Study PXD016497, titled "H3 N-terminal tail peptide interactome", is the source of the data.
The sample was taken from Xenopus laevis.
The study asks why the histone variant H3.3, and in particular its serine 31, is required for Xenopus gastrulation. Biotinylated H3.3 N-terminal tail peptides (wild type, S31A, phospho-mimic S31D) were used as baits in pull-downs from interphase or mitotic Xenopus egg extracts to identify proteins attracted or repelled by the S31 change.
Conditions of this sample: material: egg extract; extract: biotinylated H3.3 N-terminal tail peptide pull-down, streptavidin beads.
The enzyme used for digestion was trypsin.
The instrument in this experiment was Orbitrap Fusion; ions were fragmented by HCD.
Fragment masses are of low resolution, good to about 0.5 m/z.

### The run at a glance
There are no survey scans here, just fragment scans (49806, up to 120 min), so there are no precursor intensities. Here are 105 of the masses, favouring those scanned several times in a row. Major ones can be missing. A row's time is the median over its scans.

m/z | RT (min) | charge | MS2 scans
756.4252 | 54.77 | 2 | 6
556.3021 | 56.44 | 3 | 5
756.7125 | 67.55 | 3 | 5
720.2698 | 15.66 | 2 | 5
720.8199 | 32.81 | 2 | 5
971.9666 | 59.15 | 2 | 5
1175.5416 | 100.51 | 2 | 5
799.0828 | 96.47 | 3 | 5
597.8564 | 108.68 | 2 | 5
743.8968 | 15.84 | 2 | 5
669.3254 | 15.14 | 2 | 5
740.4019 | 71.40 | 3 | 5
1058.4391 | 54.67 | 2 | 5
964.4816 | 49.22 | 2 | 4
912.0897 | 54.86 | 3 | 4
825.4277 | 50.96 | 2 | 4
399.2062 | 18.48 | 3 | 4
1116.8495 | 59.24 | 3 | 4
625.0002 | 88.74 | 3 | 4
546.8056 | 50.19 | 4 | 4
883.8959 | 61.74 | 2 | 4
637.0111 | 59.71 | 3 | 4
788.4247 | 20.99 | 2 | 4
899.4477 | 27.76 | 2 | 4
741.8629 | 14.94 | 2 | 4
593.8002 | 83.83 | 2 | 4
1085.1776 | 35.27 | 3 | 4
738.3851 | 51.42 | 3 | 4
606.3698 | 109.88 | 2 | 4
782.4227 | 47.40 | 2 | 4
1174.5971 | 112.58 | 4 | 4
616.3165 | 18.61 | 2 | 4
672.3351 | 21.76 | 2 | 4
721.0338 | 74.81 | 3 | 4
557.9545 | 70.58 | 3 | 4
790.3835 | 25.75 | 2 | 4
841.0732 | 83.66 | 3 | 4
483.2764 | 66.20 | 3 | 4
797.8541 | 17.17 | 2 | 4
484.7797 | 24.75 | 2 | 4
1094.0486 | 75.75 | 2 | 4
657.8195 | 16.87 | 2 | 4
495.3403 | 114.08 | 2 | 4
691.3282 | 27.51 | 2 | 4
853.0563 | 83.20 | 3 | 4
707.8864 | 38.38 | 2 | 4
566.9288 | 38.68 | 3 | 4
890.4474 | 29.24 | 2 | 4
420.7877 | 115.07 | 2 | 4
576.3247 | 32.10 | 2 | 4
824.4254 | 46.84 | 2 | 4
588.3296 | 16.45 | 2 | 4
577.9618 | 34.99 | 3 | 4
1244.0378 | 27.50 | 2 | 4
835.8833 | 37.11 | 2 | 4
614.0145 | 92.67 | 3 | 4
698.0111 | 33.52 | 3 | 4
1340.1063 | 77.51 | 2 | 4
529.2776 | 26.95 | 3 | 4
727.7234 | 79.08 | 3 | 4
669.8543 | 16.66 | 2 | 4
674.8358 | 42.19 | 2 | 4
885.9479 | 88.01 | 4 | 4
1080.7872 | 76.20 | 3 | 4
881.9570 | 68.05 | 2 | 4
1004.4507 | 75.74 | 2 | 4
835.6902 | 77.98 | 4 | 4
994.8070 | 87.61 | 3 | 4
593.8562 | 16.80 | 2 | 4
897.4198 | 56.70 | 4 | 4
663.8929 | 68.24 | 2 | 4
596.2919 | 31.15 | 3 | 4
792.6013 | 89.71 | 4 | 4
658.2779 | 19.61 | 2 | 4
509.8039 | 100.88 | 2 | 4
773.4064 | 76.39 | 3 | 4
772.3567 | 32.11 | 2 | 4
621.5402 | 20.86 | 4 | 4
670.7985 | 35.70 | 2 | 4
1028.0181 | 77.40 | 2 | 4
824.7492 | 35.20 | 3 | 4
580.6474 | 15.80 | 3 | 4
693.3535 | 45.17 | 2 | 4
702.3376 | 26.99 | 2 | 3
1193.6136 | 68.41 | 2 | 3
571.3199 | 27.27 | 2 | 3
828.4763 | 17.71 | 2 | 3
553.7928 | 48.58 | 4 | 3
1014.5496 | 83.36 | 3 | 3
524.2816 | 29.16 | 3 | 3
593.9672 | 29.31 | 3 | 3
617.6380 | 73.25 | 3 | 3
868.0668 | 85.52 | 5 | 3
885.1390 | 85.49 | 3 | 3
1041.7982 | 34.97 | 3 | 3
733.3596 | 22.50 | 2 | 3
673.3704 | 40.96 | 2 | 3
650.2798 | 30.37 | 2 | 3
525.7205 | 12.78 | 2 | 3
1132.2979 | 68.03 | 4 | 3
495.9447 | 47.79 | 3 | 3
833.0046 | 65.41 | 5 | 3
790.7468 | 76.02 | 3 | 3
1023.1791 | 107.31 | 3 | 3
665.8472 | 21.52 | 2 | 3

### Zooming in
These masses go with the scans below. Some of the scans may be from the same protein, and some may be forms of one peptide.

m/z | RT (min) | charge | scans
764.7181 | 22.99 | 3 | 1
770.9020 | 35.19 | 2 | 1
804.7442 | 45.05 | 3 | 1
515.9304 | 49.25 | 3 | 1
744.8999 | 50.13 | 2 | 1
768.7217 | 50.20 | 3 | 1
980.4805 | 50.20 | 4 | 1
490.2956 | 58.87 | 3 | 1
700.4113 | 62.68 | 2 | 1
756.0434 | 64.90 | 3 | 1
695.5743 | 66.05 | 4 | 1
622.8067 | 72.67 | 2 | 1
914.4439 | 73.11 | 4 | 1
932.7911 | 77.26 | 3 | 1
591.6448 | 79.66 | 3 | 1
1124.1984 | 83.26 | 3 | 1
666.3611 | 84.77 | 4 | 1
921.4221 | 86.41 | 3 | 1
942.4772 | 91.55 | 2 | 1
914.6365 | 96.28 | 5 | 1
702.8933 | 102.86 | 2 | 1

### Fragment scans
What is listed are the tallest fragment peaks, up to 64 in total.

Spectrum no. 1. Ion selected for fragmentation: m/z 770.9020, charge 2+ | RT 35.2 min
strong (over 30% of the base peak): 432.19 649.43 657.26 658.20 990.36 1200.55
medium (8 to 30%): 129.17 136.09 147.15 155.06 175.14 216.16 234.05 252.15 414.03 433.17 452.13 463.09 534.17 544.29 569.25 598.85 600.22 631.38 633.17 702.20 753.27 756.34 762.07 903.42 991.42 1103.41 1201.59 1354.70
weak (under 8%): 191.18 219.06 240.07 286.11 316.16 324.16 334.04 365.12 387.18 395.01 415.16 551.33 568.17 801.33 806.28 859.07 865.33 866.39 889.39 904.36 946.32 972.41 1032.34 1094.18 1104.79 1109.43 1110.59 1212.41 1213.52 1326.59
Hits: {"VSGPPLSTEEQLQR": "very high"}
Ion assignments: 175.14 -> y(1), 216.16 -> a(3), 286.11 -> y(2)-NH3, 452.13 -> y(7)++, 544.29 -> y(4), 551.33 -> b(6), 649.43 -> y(11)++, 762.07 -> p-H2O++, 903.42 -> y(7), 904.36 -> y(7) isotope, 972.41 -> y(8)-H2O, 990.36 -> y(8), 991.42 -> y(8) isotope, 1103.41 -> y(9), 1200.55 -> y(10), 1201.59 -> y(10) isotope, 1354.70 -> y(12)

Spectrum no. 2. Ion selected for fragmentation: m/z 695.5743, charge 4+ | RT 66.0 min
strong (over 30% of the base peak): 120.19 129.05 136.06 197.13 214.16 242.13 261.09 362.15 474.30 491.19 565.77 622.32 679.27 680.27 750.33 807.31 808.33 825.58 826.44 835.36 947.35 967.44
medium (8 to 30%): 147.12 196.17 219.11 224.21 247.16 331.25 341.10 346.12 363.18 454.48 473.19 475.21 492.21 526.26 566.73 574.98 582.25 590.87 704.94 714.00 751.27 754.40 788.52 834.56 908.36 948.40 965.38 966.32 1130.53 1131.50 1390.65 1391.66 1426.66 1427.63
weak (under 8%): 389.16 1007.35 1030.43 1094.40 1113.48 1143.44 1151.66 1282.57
Hits: {"QLPDKWQHDLFDSGFGTGAGMETGGK": "very high"}
Ion assignments: 120.19 -> imm F, 129.05 -> y(1)-H2O, 147.12 -> y(1), 214.16 -> a(2), 242.13 -> b(2), 261.09 -> y(3), 362.15 -> y(4), 363.18 -> y(4) isotope, 473.19 -> y(5)-H2O, 491.19 -> y(5), 492.21 -> y(5) isotope, 574.98 -> b(9)++, 582.25 -> b(5), 622.32 -> y(6), 679.27 -> y(7), 680.27 -> y(7) isotope, 704.94 -> b(11)++, 750.33 -> y(8), 751.27 -> y(8) isotope, 807.31 -> y(9), 825.58 -> b(14)-H2O++, 834.56 -> b(14)++, 908.36 -> y(10), 947.35 -> y(11)-H2O, 965.38 -> y(11), 966.32 -> y(11) isotope, 1094.40 -> y(12)-H2O, 1130.53 -> b(9)-H2O, 1390.65 -> b(11)-H2O

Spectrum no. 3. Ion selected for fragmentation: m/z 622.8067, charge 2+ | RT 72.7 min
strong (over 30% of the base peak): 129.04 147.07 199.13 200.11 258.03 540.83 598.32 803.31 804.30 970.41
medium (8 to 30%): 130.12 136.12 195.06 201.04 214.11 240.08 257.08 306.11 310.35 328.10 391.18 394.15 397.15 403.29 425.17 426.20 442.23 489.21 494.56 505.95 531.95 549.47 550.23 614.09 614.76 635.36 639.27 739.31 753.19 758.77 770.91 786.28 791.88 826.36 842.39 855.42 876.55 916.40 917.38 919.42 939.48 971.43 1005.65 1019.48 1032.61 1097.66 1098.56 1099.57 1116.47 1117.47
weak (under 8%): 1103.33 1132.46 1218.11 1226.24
Hits: {"KAQNPAECKQQ": "very high"}
Ion assignments: 129.04 -> y(1)-H2O, 147.07 -> y(1), 257.08 -> y(2)-H2O, 258.03 -> y(2)-NH3, 328.10 -> b(3), 403.29 -> y(3), 425.17 -> b(4)-NH3, 442.23 -> b(4), 635.36 -> y(5), 739.31 -> b(7), 786.28 -> y(7)-NH3, 803.31 -> y(7), 842.39 -> b(8), 917.38 -> y(8), 970.41 -> b(9), 971.43 -> b(9) isotope, 1116.47 -> y(10), 1117.47 -> y(10) isotope

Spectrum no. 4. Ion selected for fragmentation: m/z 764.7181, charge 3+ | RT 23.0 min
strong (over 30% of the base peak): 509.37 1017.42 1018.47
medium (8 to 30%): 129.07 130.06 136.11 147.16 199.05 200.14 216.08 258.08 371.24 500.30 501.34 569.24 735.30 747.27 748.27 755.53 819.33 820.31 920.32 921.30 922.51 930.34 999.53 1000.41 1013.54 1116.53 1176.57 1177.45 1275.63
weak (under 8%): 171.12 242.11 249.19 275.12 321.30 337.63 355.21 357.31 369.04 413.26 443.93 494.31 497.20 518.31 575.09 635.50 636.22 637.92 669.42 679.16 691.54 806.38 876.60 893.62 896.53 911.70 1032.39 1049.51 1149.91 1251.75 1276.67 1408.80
Hits: {"ILQDAAGSKEYVPTATENEQK": "very high"}
Ion assignments: 129.07 -> y(1)-H2O, 136.11 -> imm Y, 147.16 -> y(1), 199.05 -> a(2), 258.08 -> y(2)-NH3, 275.12 -> y(2), 355.21 -> b(3), 500.30 -> y(4)-H2O or y(9)-H2O++, 509.37 -> y(9)++, 518.31 -> y(4), 669.42 -> b(7), 748.27 -> y(6), 819.33 -> y(7), 820.31 -> y(7) isotope, 876.60 -> y(16)++, 920.32 -> y(8), 999.53 -> y(9)-H2O, 1013.54 -> b(10), 1017.42 -> y(9), 1018.47 -> y(9) isotope, 1116.53 -> y(10), 1176.57 -> b(11), 1177.45 -> b(11) isotope, 1275.63 -> b(12), 1276.67 -> b(12) isotope

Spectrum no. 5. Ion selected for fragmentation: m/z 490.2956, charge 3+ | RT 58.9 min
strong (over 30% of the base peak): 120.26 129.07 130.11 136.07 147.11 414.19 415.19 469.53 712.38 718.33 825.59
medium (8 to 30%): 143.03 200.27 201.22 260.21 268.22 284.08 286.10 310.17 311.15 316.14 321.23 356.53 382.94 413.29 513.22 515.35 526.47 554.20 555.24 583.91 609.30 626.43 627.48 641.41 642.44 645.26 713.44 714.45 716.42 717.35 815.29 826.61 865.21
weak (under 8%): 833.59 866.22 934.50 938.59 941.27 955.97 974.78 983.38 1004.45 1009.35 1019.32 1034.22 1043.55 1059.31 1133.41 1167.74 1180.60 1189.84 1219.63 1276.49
Hits: {"NTSDLILAKVPGLK": "very high"}
Ion assignments: 129.07 -> y(1)-H2O, 147.11 -> y(1), 260.21 -> y(2), 286.10 -> b(3)-NH3, 321.23 -> y(6)++, 356.53 -> y(7)++, 413.29 -> y(8)++, 414.19 -> y(4), 415.19 -> y(4) isotope, 513.22 -> y(5) or b(5)-H2O, 526.47 -> y(10)++, 583.91 -> y(11)++, 626.43 -> b(6)-H2O, 627.48 -> y(12)++, 641.41 -> y(6), 712.38 -> y(7), 713.44 -> y(7) isotope, 825.59 -> y(8), 826.61 -> y(8) isotope, 938.59 -> y(9)

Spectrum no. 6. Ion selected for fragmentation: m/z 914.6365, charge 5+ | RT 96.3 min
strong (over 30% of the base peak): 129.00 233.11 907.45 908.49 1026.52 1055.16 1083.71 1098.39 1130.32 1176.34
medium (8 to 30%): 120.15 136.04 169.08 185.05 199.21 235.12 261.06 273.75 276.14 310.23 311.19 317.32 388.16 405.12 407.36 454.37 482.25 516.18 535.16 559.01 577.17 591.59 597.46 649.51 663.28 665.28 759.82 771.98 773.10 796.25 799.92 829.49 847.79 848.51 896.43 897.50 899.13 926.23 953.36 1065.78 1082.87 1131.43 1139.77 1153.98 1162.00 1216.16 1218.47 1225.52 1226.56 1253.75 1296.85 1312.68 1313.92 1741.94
Hits: {"EMFSGMLQSVAPPHEEFTDIKEVDYQYVDFKPFISSNSR as its M+1 isotope": "high"}
Ion assignments: 120.15 -> imm F, 136.04 -> imm Y, 233.11 -> a(2), 261.06 -> b(2), 454.37 -> y(8)++, 649.51 -> y(11)++, 663.28 -> y(6), 665.28 -> b(6)-H2O, 796.25 -> b(7), 896.43 -> a(8), 907.45 -> y(8), 908.49 -> y(8) isotope, 926.23 -> y(15)++, 1130.32 -> y(28)+++, 1162.00 -> y(19)++, 1218.47 -> y(20)++, 1253.75 -> b(32)+++

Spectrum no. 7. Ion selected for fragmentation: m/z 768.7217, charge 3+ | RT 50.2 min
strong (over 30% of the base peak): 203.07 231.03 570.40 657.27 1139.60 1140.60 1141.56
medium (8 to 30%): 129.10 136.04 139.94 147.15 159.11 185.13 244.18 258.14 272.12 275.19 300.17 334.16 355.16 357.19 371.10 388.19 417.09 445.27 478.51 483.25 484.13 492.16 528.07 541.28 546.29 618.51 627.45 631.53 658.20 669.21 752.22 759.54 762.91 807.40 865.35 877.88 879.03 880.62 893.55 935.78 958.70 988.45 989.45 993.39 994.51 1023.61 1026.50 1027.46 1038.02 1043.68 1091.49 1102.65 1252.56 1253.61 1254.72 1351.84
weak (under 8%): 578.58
Hits: {"TESAMAQSFVIPEQKPGIDQK": "high"}
Ion assignments: 129.10 -> y(1)-H2O, 147.15 -> y(1), 203.07 -> a(2), 231.03 -> b(2), 258.14 -> y(2)-NH3, 275.19 -> y(2), 300.17 -> b(3)-H2O, 371.10 -> b(4)-H2O, 492.16 -> a(5), 570.40 -> y(10)++, 657.27 -> y(6), 658.20 -> y(6) isotope, 762.91 -> p-H2O+++, 958.70 -> y(17)++, 994.51 -> y(18)++, 1038.02 -> y(19)++, 1139.60 -> y(10), 1140.60 -> y(10) isotope, 1252.56 -> y(11), 1351.84 -> y(12)

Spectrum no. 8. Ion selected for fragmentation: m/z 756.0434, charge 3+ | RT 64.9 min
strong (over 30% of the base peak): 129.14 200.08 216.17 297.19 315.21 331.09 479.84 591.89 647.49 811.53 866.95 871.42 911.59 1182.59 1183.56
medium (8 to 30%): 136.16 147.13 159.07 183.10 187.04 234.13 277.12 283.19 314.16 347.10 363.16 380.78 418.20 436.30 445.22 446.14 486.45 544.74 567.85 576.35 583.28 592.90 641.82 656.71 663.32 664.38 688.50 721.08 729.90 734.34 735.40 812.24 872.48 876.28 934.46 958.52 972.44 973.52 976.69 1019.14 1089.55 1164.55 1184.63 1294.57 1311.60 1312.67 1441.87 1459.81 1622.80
Hits: {"VSQMAQYFEPLTHASIGTASK": "very high"}
Ion assignments: 129.14 -> y(1)-H2O, 136.16 -> imm Y, 147.13 -> y(1), 159.07 -> a(2), 187.04 -> b(2), 234.13 -> y(2), 297.19 -> b(3)-H2O, 315.21 -> b(3), 418.20 -> a(4), 436.30 -> y(9)++, 445.22 -> y(5)-H2O, 576.35 -> y(6), 591.89 -> y(12)++, 647.49 -> y(13)-H2O++ or b(11)++, 656.71 -> y(13)++, 663.32 -> y(7), 721.08 -> y(14)-H2O++, 729.90 -> y(14)++, 734.34 -> y(8), 811.53 -> y(15)++, 871.42 -> y(9), 972.44 -> y(10), 976.69 -> y(18)++, 1164.55 -> y(12)-H2O or b(10)-NH3, 1182.59 -> y(12), 1183.56 -> y(12) isotope, 1294.57 -> b(11), 1311.60 -> y(13)

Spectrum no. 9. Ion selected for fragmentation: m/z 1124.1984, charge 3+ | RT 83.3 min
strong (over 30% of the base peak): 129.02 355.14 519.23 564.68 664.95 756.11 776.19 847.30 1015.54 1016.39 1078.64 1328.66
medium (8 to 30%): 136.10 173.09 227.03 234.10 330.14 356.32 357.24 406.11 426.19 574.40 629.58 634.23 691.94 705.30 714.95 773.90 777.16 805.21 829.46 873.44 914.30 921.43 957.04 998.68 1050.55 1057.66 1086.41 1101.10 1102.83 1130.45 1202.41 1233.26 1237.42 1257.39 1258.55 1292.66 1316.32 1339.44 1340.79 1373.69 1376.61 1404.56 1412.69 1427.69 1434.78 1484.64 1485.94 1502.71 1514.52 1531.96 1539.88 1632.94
Hits: {"AEPEKPPSYEEAVTEVLQDQDPAAAADLGDSK": "very high"}
Ion assignments: 129.02 -> y(1)-H2O, 136.10 -> imm Y, 173.09 -> a(2), 234.10 -> y(2), 406.11 -> y(4), 519.23 -> y(5), 564.68 -> b(10)++, 629.58 -> b(11)++ or y(13)++, 634.23 -> y(6), 664.95 -> b(12)++, 705.30 -> y(7), 776.19 -> y(8), 777.16 -> y(8) isotope, 829.46 -> b(15)++ or y(9)-H2O, 847.30 -> y(9), 1015.54 -> y(11), 1016.39 -> y(11) isotope, 1057.66 -> y(21)++ or y(30)+++, 1130.45 -> y(12), 1257.39 -> b(11), 1258.55 -> y(13), 1328.66 -> b(12), 1373.69 -> y(14), 1427.69 -> b(13), 1484.64 -> y(15)-NH3, 1502.71 -> b(29)-H2O++

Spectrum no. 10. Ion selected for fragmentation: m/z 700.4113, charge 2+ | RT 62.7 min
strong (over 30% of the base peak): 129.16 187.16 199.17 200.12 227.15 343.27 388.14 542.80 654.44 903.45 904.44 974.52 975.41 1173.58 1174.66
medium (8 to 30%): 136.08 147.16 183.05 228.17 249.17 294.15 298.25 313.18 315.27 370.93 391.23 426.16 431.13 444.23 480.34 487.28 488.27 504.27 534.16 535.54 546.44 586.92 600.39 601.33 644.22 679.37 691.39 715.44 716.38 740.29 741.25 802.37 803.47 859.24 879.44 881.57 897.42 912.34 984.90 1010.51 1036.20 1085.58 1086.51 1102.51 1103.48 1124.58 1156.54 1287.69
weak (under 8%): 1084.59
Hits: {"ILAQATSDLVGAIK": "very high"}
Ion assignments: 129.16 -> y(1)-H2O, 147.16 -> y(1), 199.17 -> a(2), 227.15 -> b(2), 298.25 -> b(3), 313.18 -> y(3)-H2O, 388.14 -> y(4), 426.16 -> b(4), 480.34 -> b(5)-NH3, 487.28 -> y(5), 600.39 -> y(6), 691.39 -> p-H2O++, 715.44 -> y(7), 716.38 -> y(7) isotope, 802.37 -> y(8), 803.47 -> y(8) isotope, 903.45 -> y(9), 904.44 -> y(9) isotope, 974.52 -> y(10), 975.41 -> y(10) isotope, 1084.59 -> y(11)-H2O, 1085.58 -> y(11)-NH3, 1086.51 -> y(11)-NH3 isotope, 1102.51 -> y(11), 1103.48 -> y(11) isotope, 1156.54 -> y(12)-NH3, 1173.58 -> y(12), 1174.66 -> y(12) isotope

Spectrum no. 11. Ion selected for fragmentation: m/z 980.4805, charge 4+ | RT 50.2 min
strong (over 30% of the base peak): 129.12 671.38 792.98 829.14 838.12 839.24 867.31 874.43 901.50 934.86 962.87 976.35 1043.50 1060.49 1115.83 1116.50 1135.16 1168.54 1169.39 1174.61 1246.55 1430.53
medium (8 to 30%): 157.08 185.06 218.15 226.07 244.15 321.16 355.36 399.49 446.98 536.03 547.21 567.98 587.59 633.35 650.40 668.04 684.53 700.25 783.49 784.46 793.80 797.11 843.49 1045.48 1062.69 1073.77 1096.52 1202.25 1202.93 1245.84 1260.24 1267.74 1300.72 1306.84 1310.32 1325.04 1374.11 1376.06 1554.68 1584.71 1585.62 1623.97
Hits: {"ALDQFKEEVIFSDKGYVVEHPTSQQETISEEHAK": "high"}
Ion assignments: 129.12 -> y(1)-H2O, 157.08 -> a(2), 185.06 -> b(2), 218.15 -> y(2), 355.36 -> y(3), 547.21 -> a(5), 587.59 -> b(10)++, 650.40 -> y(11)++, 700.25 -> y(6), 792.98 -> y(14)++, 838.12 -> y(22)+++, 867.31 -> y(23)+++, 874.43 -> b(23)+++, 1043.50 -> y(9), 1060.49 -> b(9), 1115.83 -> y(29)+++, 1135.16 -> y(20)++, 1168.54 -> b(20)++, 1245.84 -> y(32)+++, 1374.11 -> y(24)++, 1430.53 -> y(25)++, 1584.71 -> y(14)

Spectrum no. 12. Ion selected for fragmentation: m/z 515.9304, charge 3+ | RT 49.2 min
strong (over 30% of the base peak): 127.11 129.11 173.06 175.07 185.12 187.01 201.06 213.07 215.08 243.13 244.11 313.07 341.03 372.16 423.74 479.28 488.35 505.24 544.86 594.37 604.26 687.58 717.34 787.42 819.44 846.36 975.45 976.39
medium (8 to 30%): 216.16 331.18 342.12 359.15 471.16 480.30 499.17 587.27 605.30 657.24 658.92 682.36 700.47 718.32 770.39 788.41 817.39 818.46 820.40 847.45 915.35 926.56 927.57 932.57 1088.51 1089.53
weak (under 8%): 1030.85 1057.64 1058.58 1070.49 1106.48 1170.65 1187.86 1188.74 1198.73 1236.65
Hits: {"GDGEVLEEIVSKDR": "very high"}
Ion assignments: 173.06 -> b(2), 175.07 -> y(1), 341.03 -> b(4)-H2O, 359.15 -> b(4) or y(6)++, 423.74 -> y(7)++, 488.35 -> y(8)++, 505.24 -> y(4), 544.86 -> y(9)++, 587.27 -> y(5)-NH3, 594.37 -> y(10)++, 604.26 -> y(5), 605.30 -> y(5) isotope, 658.92 -> y(11)++, 687.58 -> y(12)++, 717.34 -> y(6), 718.32 -> y(6) isotope, 846.36 -> y(7), 847.45 -> y(7) isotope, 975.45 -> y(8), 976.39 -> y(8) isotope, 1070.49 -> y(9)-H2O, 1088.51 -> y(9), 1089.53 -> y(9) isotope, 1170.65 -> y(10)-NH3

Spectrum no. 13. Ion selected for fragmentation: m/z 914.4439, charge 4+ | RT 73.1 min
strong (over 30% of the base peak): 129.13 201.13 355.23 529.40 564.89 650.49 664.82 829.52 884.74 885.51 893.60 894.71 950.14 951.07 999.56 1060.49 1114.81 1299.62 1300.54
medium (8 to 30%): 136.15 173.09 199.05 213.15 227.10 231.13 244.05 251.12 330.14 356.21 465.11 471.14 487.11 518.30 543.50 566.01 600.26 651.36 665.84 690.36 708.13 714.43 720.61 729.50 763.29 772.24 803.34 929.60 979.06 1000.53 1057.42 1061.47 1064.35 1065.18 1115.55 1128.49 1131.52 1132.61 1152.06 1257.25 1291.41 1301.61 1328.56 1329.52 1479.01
Relative to scan 9, the neutral mass is about 284.17 Da heavier. Shared peaks include scan 9's b(10)++, b(12) and b(12)++. Moved by the same mass: that scan's y(2) to 518.30 (y(4) here), y(4) to 690.36 (y(6) here), y(5) to 803.34 (y(7) here), y(8) to 1060.49 (y(10) here), y(9) to 1131.52 (y(11) here).
Hits: {"AEPEKPPSYEEAVTEVLQDQDPAAAADLGDSKQR": "very high"}
Ion assignments: 136.15 -> imm Y, 173.09 -> a(2), 201.13 -> b(2), 518.30 -> y(4), 564.89 -> b(10)++, 650.49 -> y(13)++, 664.82 -> b(12)++, 690.36 -> y(6), 714.43 -> b(13)++, 803.34 -> y(7), 829.52 -> b(15)++ or y(16)++, 893.60 -> y(17)++, 950.14 -> y(18)++, 999.56 -> b(18)++ or y(19)++, 1057.42 -> b(19)++, 1060.49 -> y(10), 1061.47 -> y(10) isotope, 1064.35 -> y(20)++, 1114.81 -> y(21)++, 1128.49 -> b(10), 1131.52 -> y(11), 1132.61 -> y(11) isotope, 1299.62 -> y(13), 1300.54 -> a(12), 1328.56 -> b(12), 1329.52 -> b(12) isotope

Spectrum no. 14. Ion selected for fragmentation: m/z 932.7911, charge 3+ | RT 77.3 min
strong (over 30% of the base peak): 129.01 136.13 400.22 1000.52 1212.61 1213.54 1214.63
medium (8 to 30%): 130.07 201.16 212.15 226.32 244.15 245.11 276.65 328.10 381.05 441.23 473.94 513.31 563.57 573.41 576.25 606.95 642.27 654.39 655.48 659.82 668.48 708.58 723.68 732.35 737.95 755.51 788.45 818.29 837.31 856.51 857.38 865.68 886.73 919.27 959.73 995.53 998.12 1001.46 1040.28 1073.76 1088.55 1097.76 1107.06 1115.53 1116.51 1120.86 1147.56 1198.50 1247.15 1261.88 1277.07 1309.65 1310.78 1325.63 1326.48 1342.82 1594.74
Hits: {"DETLETEKAQYYLPDGSTIEIGPAR": "very high"}
Ion assignments: 136.13 -> imm Y, 328.10 -> b(3)-H2O, 400.22 -> y(4), 441.23 -> b(4)-H2O, 473.94 -> b(8)++, 513.31 -> y(5), 573.41 -> b(10)++, 606.95 -> y(12)++, 642.27 -> y(6), 755.51 -> y(7), 818.29 -> b(7), 856.51 -> y(8), 1000.52 -> y(10), 1001.46 -> y(10) isotope, 1115.53 -> y(11), 1212.61 -> y(12), 1213.54 -> y(12) isotope, 1277.07 -> y(23)++, 1325.63 -> y(13)

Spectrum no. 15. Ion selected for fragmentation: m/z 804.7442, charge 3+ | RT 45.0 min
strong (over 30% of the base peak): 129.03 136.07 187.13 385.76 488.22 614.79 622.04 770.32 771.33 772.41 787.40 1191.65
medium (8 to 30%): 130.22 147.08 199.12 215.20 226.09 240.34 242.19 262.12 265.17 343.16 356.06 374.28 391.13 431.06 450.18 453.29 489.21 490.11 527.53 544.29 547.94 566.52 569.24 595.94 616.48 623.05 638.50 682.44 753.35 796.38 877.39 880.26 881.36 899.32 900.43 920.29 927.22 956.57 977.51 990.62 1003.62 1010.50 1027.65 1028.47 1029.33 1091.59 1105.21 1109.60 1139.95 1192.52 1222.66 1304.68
Hits: {"TLQSNSQHVLIYEEPEIQQR": "high"}
Ion assignments: 136.07 -> imm Y, 187.13 -> a(2), 215.20 -> b(2), 343.16 -> b(3), 385.76 -> y(6)++, 431.06 -> y(3), 450.18 -> y(7)++, 544.29 -> y(4) or b(5), 753.35 -> y(6)-NH3, 770.32 -> y(6), 899.32 -> y(7), 1010.50 -> y(8)-H2O, 1028.47 -> y(8), 1029.33 -> y(8) isotope, 1191.65 -> y(9), 1192.52 -> y(9) isotope, 1304.68 -> y(10)

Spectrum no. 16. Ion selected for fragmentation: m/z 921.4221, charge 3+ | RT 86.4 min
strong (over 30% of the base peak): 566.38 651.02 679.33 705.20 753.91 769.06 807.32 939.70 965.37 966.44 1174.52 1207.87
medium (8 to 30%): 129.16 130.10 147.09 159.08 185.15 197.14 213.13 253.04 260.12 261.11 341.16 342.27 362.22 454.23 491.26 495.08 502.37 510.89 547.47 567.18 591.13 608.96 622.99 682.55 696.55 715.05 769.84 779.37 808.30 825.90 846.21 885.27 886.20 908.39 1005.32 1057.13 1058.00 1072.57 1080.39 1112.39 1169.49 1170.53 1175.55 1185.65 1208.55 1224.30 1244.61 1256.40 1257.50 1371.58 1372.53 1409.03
Compared with scan 2, the neutral mass is about 17.02 Da lighter. The peaks in common include that scan's y(1), y(3), y(4), y(5), y(7), y(9), y(10) and y(11). Moved by the same mass, divided by the ion's charge: scan 2's b(9)++ to 566.38, b(11)++ to 696.55, b(14)++ to 825.90.
Hits: {"[Gln->pyro-Glu]-QLPDKWQHDLFDSGFGTGAGMETGGK": "very high"}
Ion assignments: 129.16 -> y(1)-H2O, 147.09 -> y(1), 159.08 -> imm W, 197.14 -> a(2), 261.11 -> y(3), 362.22 -> y(4), 491.26 -> y(5), 566.38 -> b(9)++, 679.33 -> y(7), 696.55 -> b(11)++, 753.91 -> b(12)++, 807.32 -> y(9), 808.30 -> y(9) isotope, 825.90 -> b(14)++, 908.39 -> y(10), 965.37 -> y(11), 966.44 -> y(11) isotope, 1112.39 -> y(12), 1169.49 -> y(13), 1170.53 -> y(13) isotope, 1244.61 -> b(10), 1256.40 -> y(14), 1257.50 -> y(14) isotope, 1371.58 -> y(15), 1372.53 -> y(15) isotope

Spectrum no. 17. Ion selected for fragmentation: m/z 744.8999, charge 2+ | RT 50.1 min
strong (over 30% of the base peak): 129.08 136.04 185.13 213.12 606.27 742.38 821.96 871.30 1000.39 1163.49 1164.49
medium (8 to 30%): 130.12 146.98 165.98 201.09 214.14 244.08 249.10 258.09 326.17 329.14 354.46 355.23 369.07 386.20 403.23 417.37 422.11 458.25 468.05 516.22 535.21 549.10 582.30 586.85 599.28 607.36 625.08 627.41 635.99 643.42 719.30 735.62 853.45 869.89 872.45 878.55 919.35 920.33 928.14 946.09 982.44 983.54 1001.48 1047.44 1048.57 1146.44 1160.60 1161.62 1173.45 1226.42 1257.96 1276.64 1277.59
Hits: {"VLIYEEPELQQK": "very high"}
Ion assignments: 129.08 -> y(1)-H2O, 136.04 -> imm Y, 146.98 -> y(1), 185.13 -> a(2), 213.12 -> b(2), 258.09 -> y(2)-NH3, 326.17 -> b(3), 403.23 -> y(3), 516.22 -> y(4), 582.30 -> y(9)++, 719.30 -> a(6), 742.38 -> y(6), 871.30 -> y(7), 872.45 -> y(7) isotope, 982.44 -> y(8)-H2O, 983.54 -> y(8)-H2O isotope, 1000.39 -> y(8), 1001.48 -> y(8) isotope, 1146.44 -> y(9)-NH3, 1163.49 -> y(9), 1164.49 -> y(9) isotope, 1276.64 -> y(10), 1277.59 -> y(10) isotope

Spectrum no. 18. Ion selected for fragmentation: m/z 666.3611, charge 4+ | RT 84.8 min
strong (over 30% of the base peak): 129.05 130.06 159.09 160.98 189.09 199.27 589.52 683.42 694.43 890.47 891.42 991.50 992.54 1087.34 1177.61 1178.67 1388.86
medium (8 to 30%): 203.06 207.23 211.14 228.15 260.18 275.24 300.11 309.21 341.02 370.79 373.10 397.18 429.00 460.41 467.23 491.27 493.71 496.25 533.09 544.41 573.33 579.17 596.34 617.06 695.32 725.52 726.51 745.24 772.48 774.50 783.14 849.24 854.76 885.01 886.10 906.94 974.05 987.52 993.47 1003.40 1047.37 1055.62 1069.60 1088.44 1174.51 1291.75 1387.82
Hits: {"TSSDTTRSPLQTPLWTGFLNALKK": "high"}
Ion assignments: 129.05 -> y(1)-H2O, 159.09 -> imm W, 160.98 -> a(2), 189.09 -> b(2), 275.24 -> y(2), 373.10 -> b(4)-H2O, 467.23 -> b(9)++, 496.25 -> y(9)++, 573.33 -> y(5), 589.52 -> y(10)++, 694.43 -> y(12)++, 745.24 -> y(13)++, 854.76 -> y(23)+++, 890.47 -> y(8), 891.42 -> y(8) isotope, 991.50 -> y(9), 992.54 -> y(9) isotope, 1174.51 -> b(11), 1177.61 -> y(10), 1178.67 -> y(10) isotope, 1387.82 -> y(12)

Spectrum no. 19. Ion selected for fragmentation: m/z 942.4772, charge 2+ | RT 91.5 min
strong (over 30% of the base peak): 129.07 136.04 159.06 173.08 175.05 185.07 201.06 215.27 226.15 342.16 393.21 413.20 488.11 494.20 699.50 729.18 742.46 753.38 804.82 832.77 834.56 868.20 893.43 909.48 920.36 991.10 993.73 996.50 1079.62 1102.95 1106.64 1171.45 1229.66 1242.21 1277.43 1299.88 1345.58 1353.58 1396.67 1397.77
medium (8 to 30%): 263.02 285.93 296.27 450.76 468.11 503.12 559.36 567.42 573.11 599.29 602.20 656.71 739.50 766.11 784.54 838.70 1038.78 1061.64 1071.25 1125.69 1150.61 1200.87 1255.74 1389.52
Hits: {"SIWTPAEALADGLSPEAR": "high"}
Ion assignments: 159.06 -> imm W, 173.08 -> a(2), 175.05 -> y(1), 201.06 -> b(2), 488.11 -> b(4), 559.36 -> y(5), 567.42 -> b(5)-H2O, 729.18 -> y(7), 1299.88 -> y(13), 1396.67 -> y(14), 1397.77 -> y(14) isotope

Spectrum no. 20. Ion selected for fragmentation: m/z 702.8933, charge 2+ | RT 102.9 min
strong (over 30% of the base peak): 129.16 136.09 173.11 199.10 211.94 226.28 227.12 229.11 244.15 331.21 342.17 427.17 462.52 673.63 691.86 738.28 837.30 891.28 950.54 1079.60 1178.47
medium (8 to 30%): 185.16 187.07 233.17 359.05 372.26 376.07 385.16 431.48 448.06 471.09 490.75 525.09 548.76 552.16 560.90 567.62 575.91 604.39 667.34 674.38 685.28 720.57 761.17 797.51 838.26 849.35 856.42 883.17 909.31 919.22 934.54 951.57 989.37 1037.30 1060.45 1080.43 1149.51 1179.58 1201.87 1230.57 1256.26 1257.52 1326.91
Hits: {"LIVELVEFMSPK": "very high"}
Ion assignments: 129.16 -> y(1)-H2O, 199.10 -> a(2), 227.12 -> b(2), 244.15 -> y(2), 331.21 -> y(3), 667.34 -> b(6), 738.28 -> y(6), 837.30 -> y(7), 838.26 -> y(7) isotope, 950.54 -> y(8), 951.57 -> y(8) isotope, 1079.60 -> y(9), 1080.43 -> y(9) isotope, 1178.47 -> y(10), 1179.58 -> y(10) isotope

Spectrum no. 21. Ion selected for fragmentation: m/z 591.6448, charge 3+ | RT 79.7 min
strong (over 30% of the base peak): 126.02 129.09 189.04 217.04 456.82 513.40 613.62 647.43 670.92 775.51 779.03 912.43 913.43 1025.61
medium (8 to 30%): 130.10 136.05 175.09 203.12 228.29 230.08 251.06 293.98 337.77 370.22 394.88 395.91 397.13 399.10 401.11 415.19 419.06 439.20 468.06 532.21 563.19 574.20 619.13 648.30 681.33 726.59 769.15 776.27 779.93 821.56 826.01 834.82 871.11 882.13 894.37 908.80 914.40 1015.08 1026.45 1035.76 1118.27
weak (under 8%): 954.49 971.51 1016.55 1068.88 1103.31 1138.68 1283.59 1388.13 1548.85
Hits: {"SESEDSILHQLFIVR": "very high"}
Ion assignments: 175.09 -> y(1), 189.04 -> a(2), 217.04 -> b(2), 370.22 -> y(3)-NH3, 415.19 -> b(4)-H2O, 456.82 -> y(7)++, 513.40 -> y(8)++, 613.62 -> y(10)++, 647.43 -> y(5), 648.30 -> y(5) isotope, 670.92 -> y(11)++, 726.59 -> y(12)-H2O++, 775.51 -> y(6), 779.03 -> y(13)++, 912.43 -> y(7), 913.43 -> y(7) isotope, 1025.61 -> y(8), 1026.45 -> y(8) isotope, 1138.68 -> y(9)

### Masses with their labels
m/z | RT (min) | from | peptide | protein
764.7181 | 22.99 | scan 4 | ILQDAAGSKEYVPTATENEQK | ecd.S
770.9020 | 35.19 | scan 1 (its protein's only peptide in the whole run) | VSGPPLSTEEQLQR | birc7-b (rests on one peptide)
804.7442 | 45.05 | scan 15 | TLQSNSQHVLIYEEPEIQQR | ngly1.S
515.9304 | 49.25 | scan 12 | GDGEVLEEIVSKDR | arl6ip4
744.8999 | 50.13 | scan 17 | VLIYEEPELQQK | a variant or close relative of ngly1.S
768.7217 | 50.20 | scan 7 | TESAMAQSFVIPEQKPGIDQK | Reticulon (A0A974HII8)
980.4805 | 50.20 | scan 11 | ALDQFKEEVIFSDKGYVVEHPTSQQETISEEHAK | Reticulon (A0A974HII8)
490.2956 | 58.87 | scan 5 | NTSDLILAKVPGLK | Reticulon (A0A974HII8)
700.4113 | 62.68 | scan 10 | ILAQATSDLVGAIK | Talin-1 isoform X1 (A0A8J1LD42)
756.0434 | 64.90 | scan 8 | VSQMAQYFEPLTHASIGTASK | Talin-1 isoform X1 (A0A8J1LD42)
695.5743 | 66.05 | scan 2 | QLPDKWQHDLFDSGFGTGAGMETGGK | alyref-b
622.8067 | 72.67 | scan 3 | KAQNPAECKQQ | nap1l1-b
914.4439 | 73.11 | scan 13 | AEPEKPPSYEEAVTEVLQDQDPAAAADLGDSKQR | Reticulon (A0A974HII8)
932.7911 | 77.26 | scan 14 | DETLETEKAQYYLPDGSTIEIGPAR | actr1a.S
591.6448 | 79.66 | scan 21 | SESEDSILHQLFIVR | appl1.L
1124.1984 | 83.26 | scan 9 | AEPEKPPSYEEAVTEVLQDQDPAAAADLGDSK | Reticulon (A0A974HII8)
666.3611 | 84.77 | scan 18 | TSSDTTRSPLQTPLWTGFLNALKK | ecd.S
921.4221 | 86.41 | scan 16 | [Gln->pyro-Glu]-QLPDKWQHDLFDSGFGTGAGMETGGK | alyref-b
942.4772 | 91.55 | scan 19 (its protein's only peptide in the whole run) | SIWTPAEALADGLSPEAR | Rab9 effector protein with kelch motifs (A0A8J0V5S0) (rests on one peptide)
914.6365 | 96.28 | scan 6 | EMFSGMLQSVAPPHEEFTDIKEVDYQYVDFKPFISSNSR as its M+1 isotope | Reticulon (A0A974HII8)
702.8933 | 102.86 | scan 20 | LIVELVEFMSPK | ngly1.S

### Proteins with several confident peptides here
- Scans 4 and 18: 2 peptides of ecdysoneless Cell cycle regulator S homeolog isoform X1 (ecd.S, A0A1L8FF12). These scans cover residues 317-340 and 424-444 of its 643 residues.
- Scans 5, 6, 7, 9, 11 and 13: 6 peptides of Reticulon (XELAEV_18026089mg, A0A974HII8). These scans cover residues 208-241, 249-287, 521-554, 632-652 and 1007-1020 of its 1024 residues.
- Scans 8 and 10: 2 peptides of Talin-1 isoform X1 (LOC733283, A0A8J1LD42). These scans cover residues 846-859 and 1748-1768 of its 2558 residues.
- Scans 15, 17 and 20: 3 peptides of Peptide-N(4)-(N-acetyl-beta-glucosaminyl)asparagine amidase (ngly1.S, Q08B23) or of its close relatives.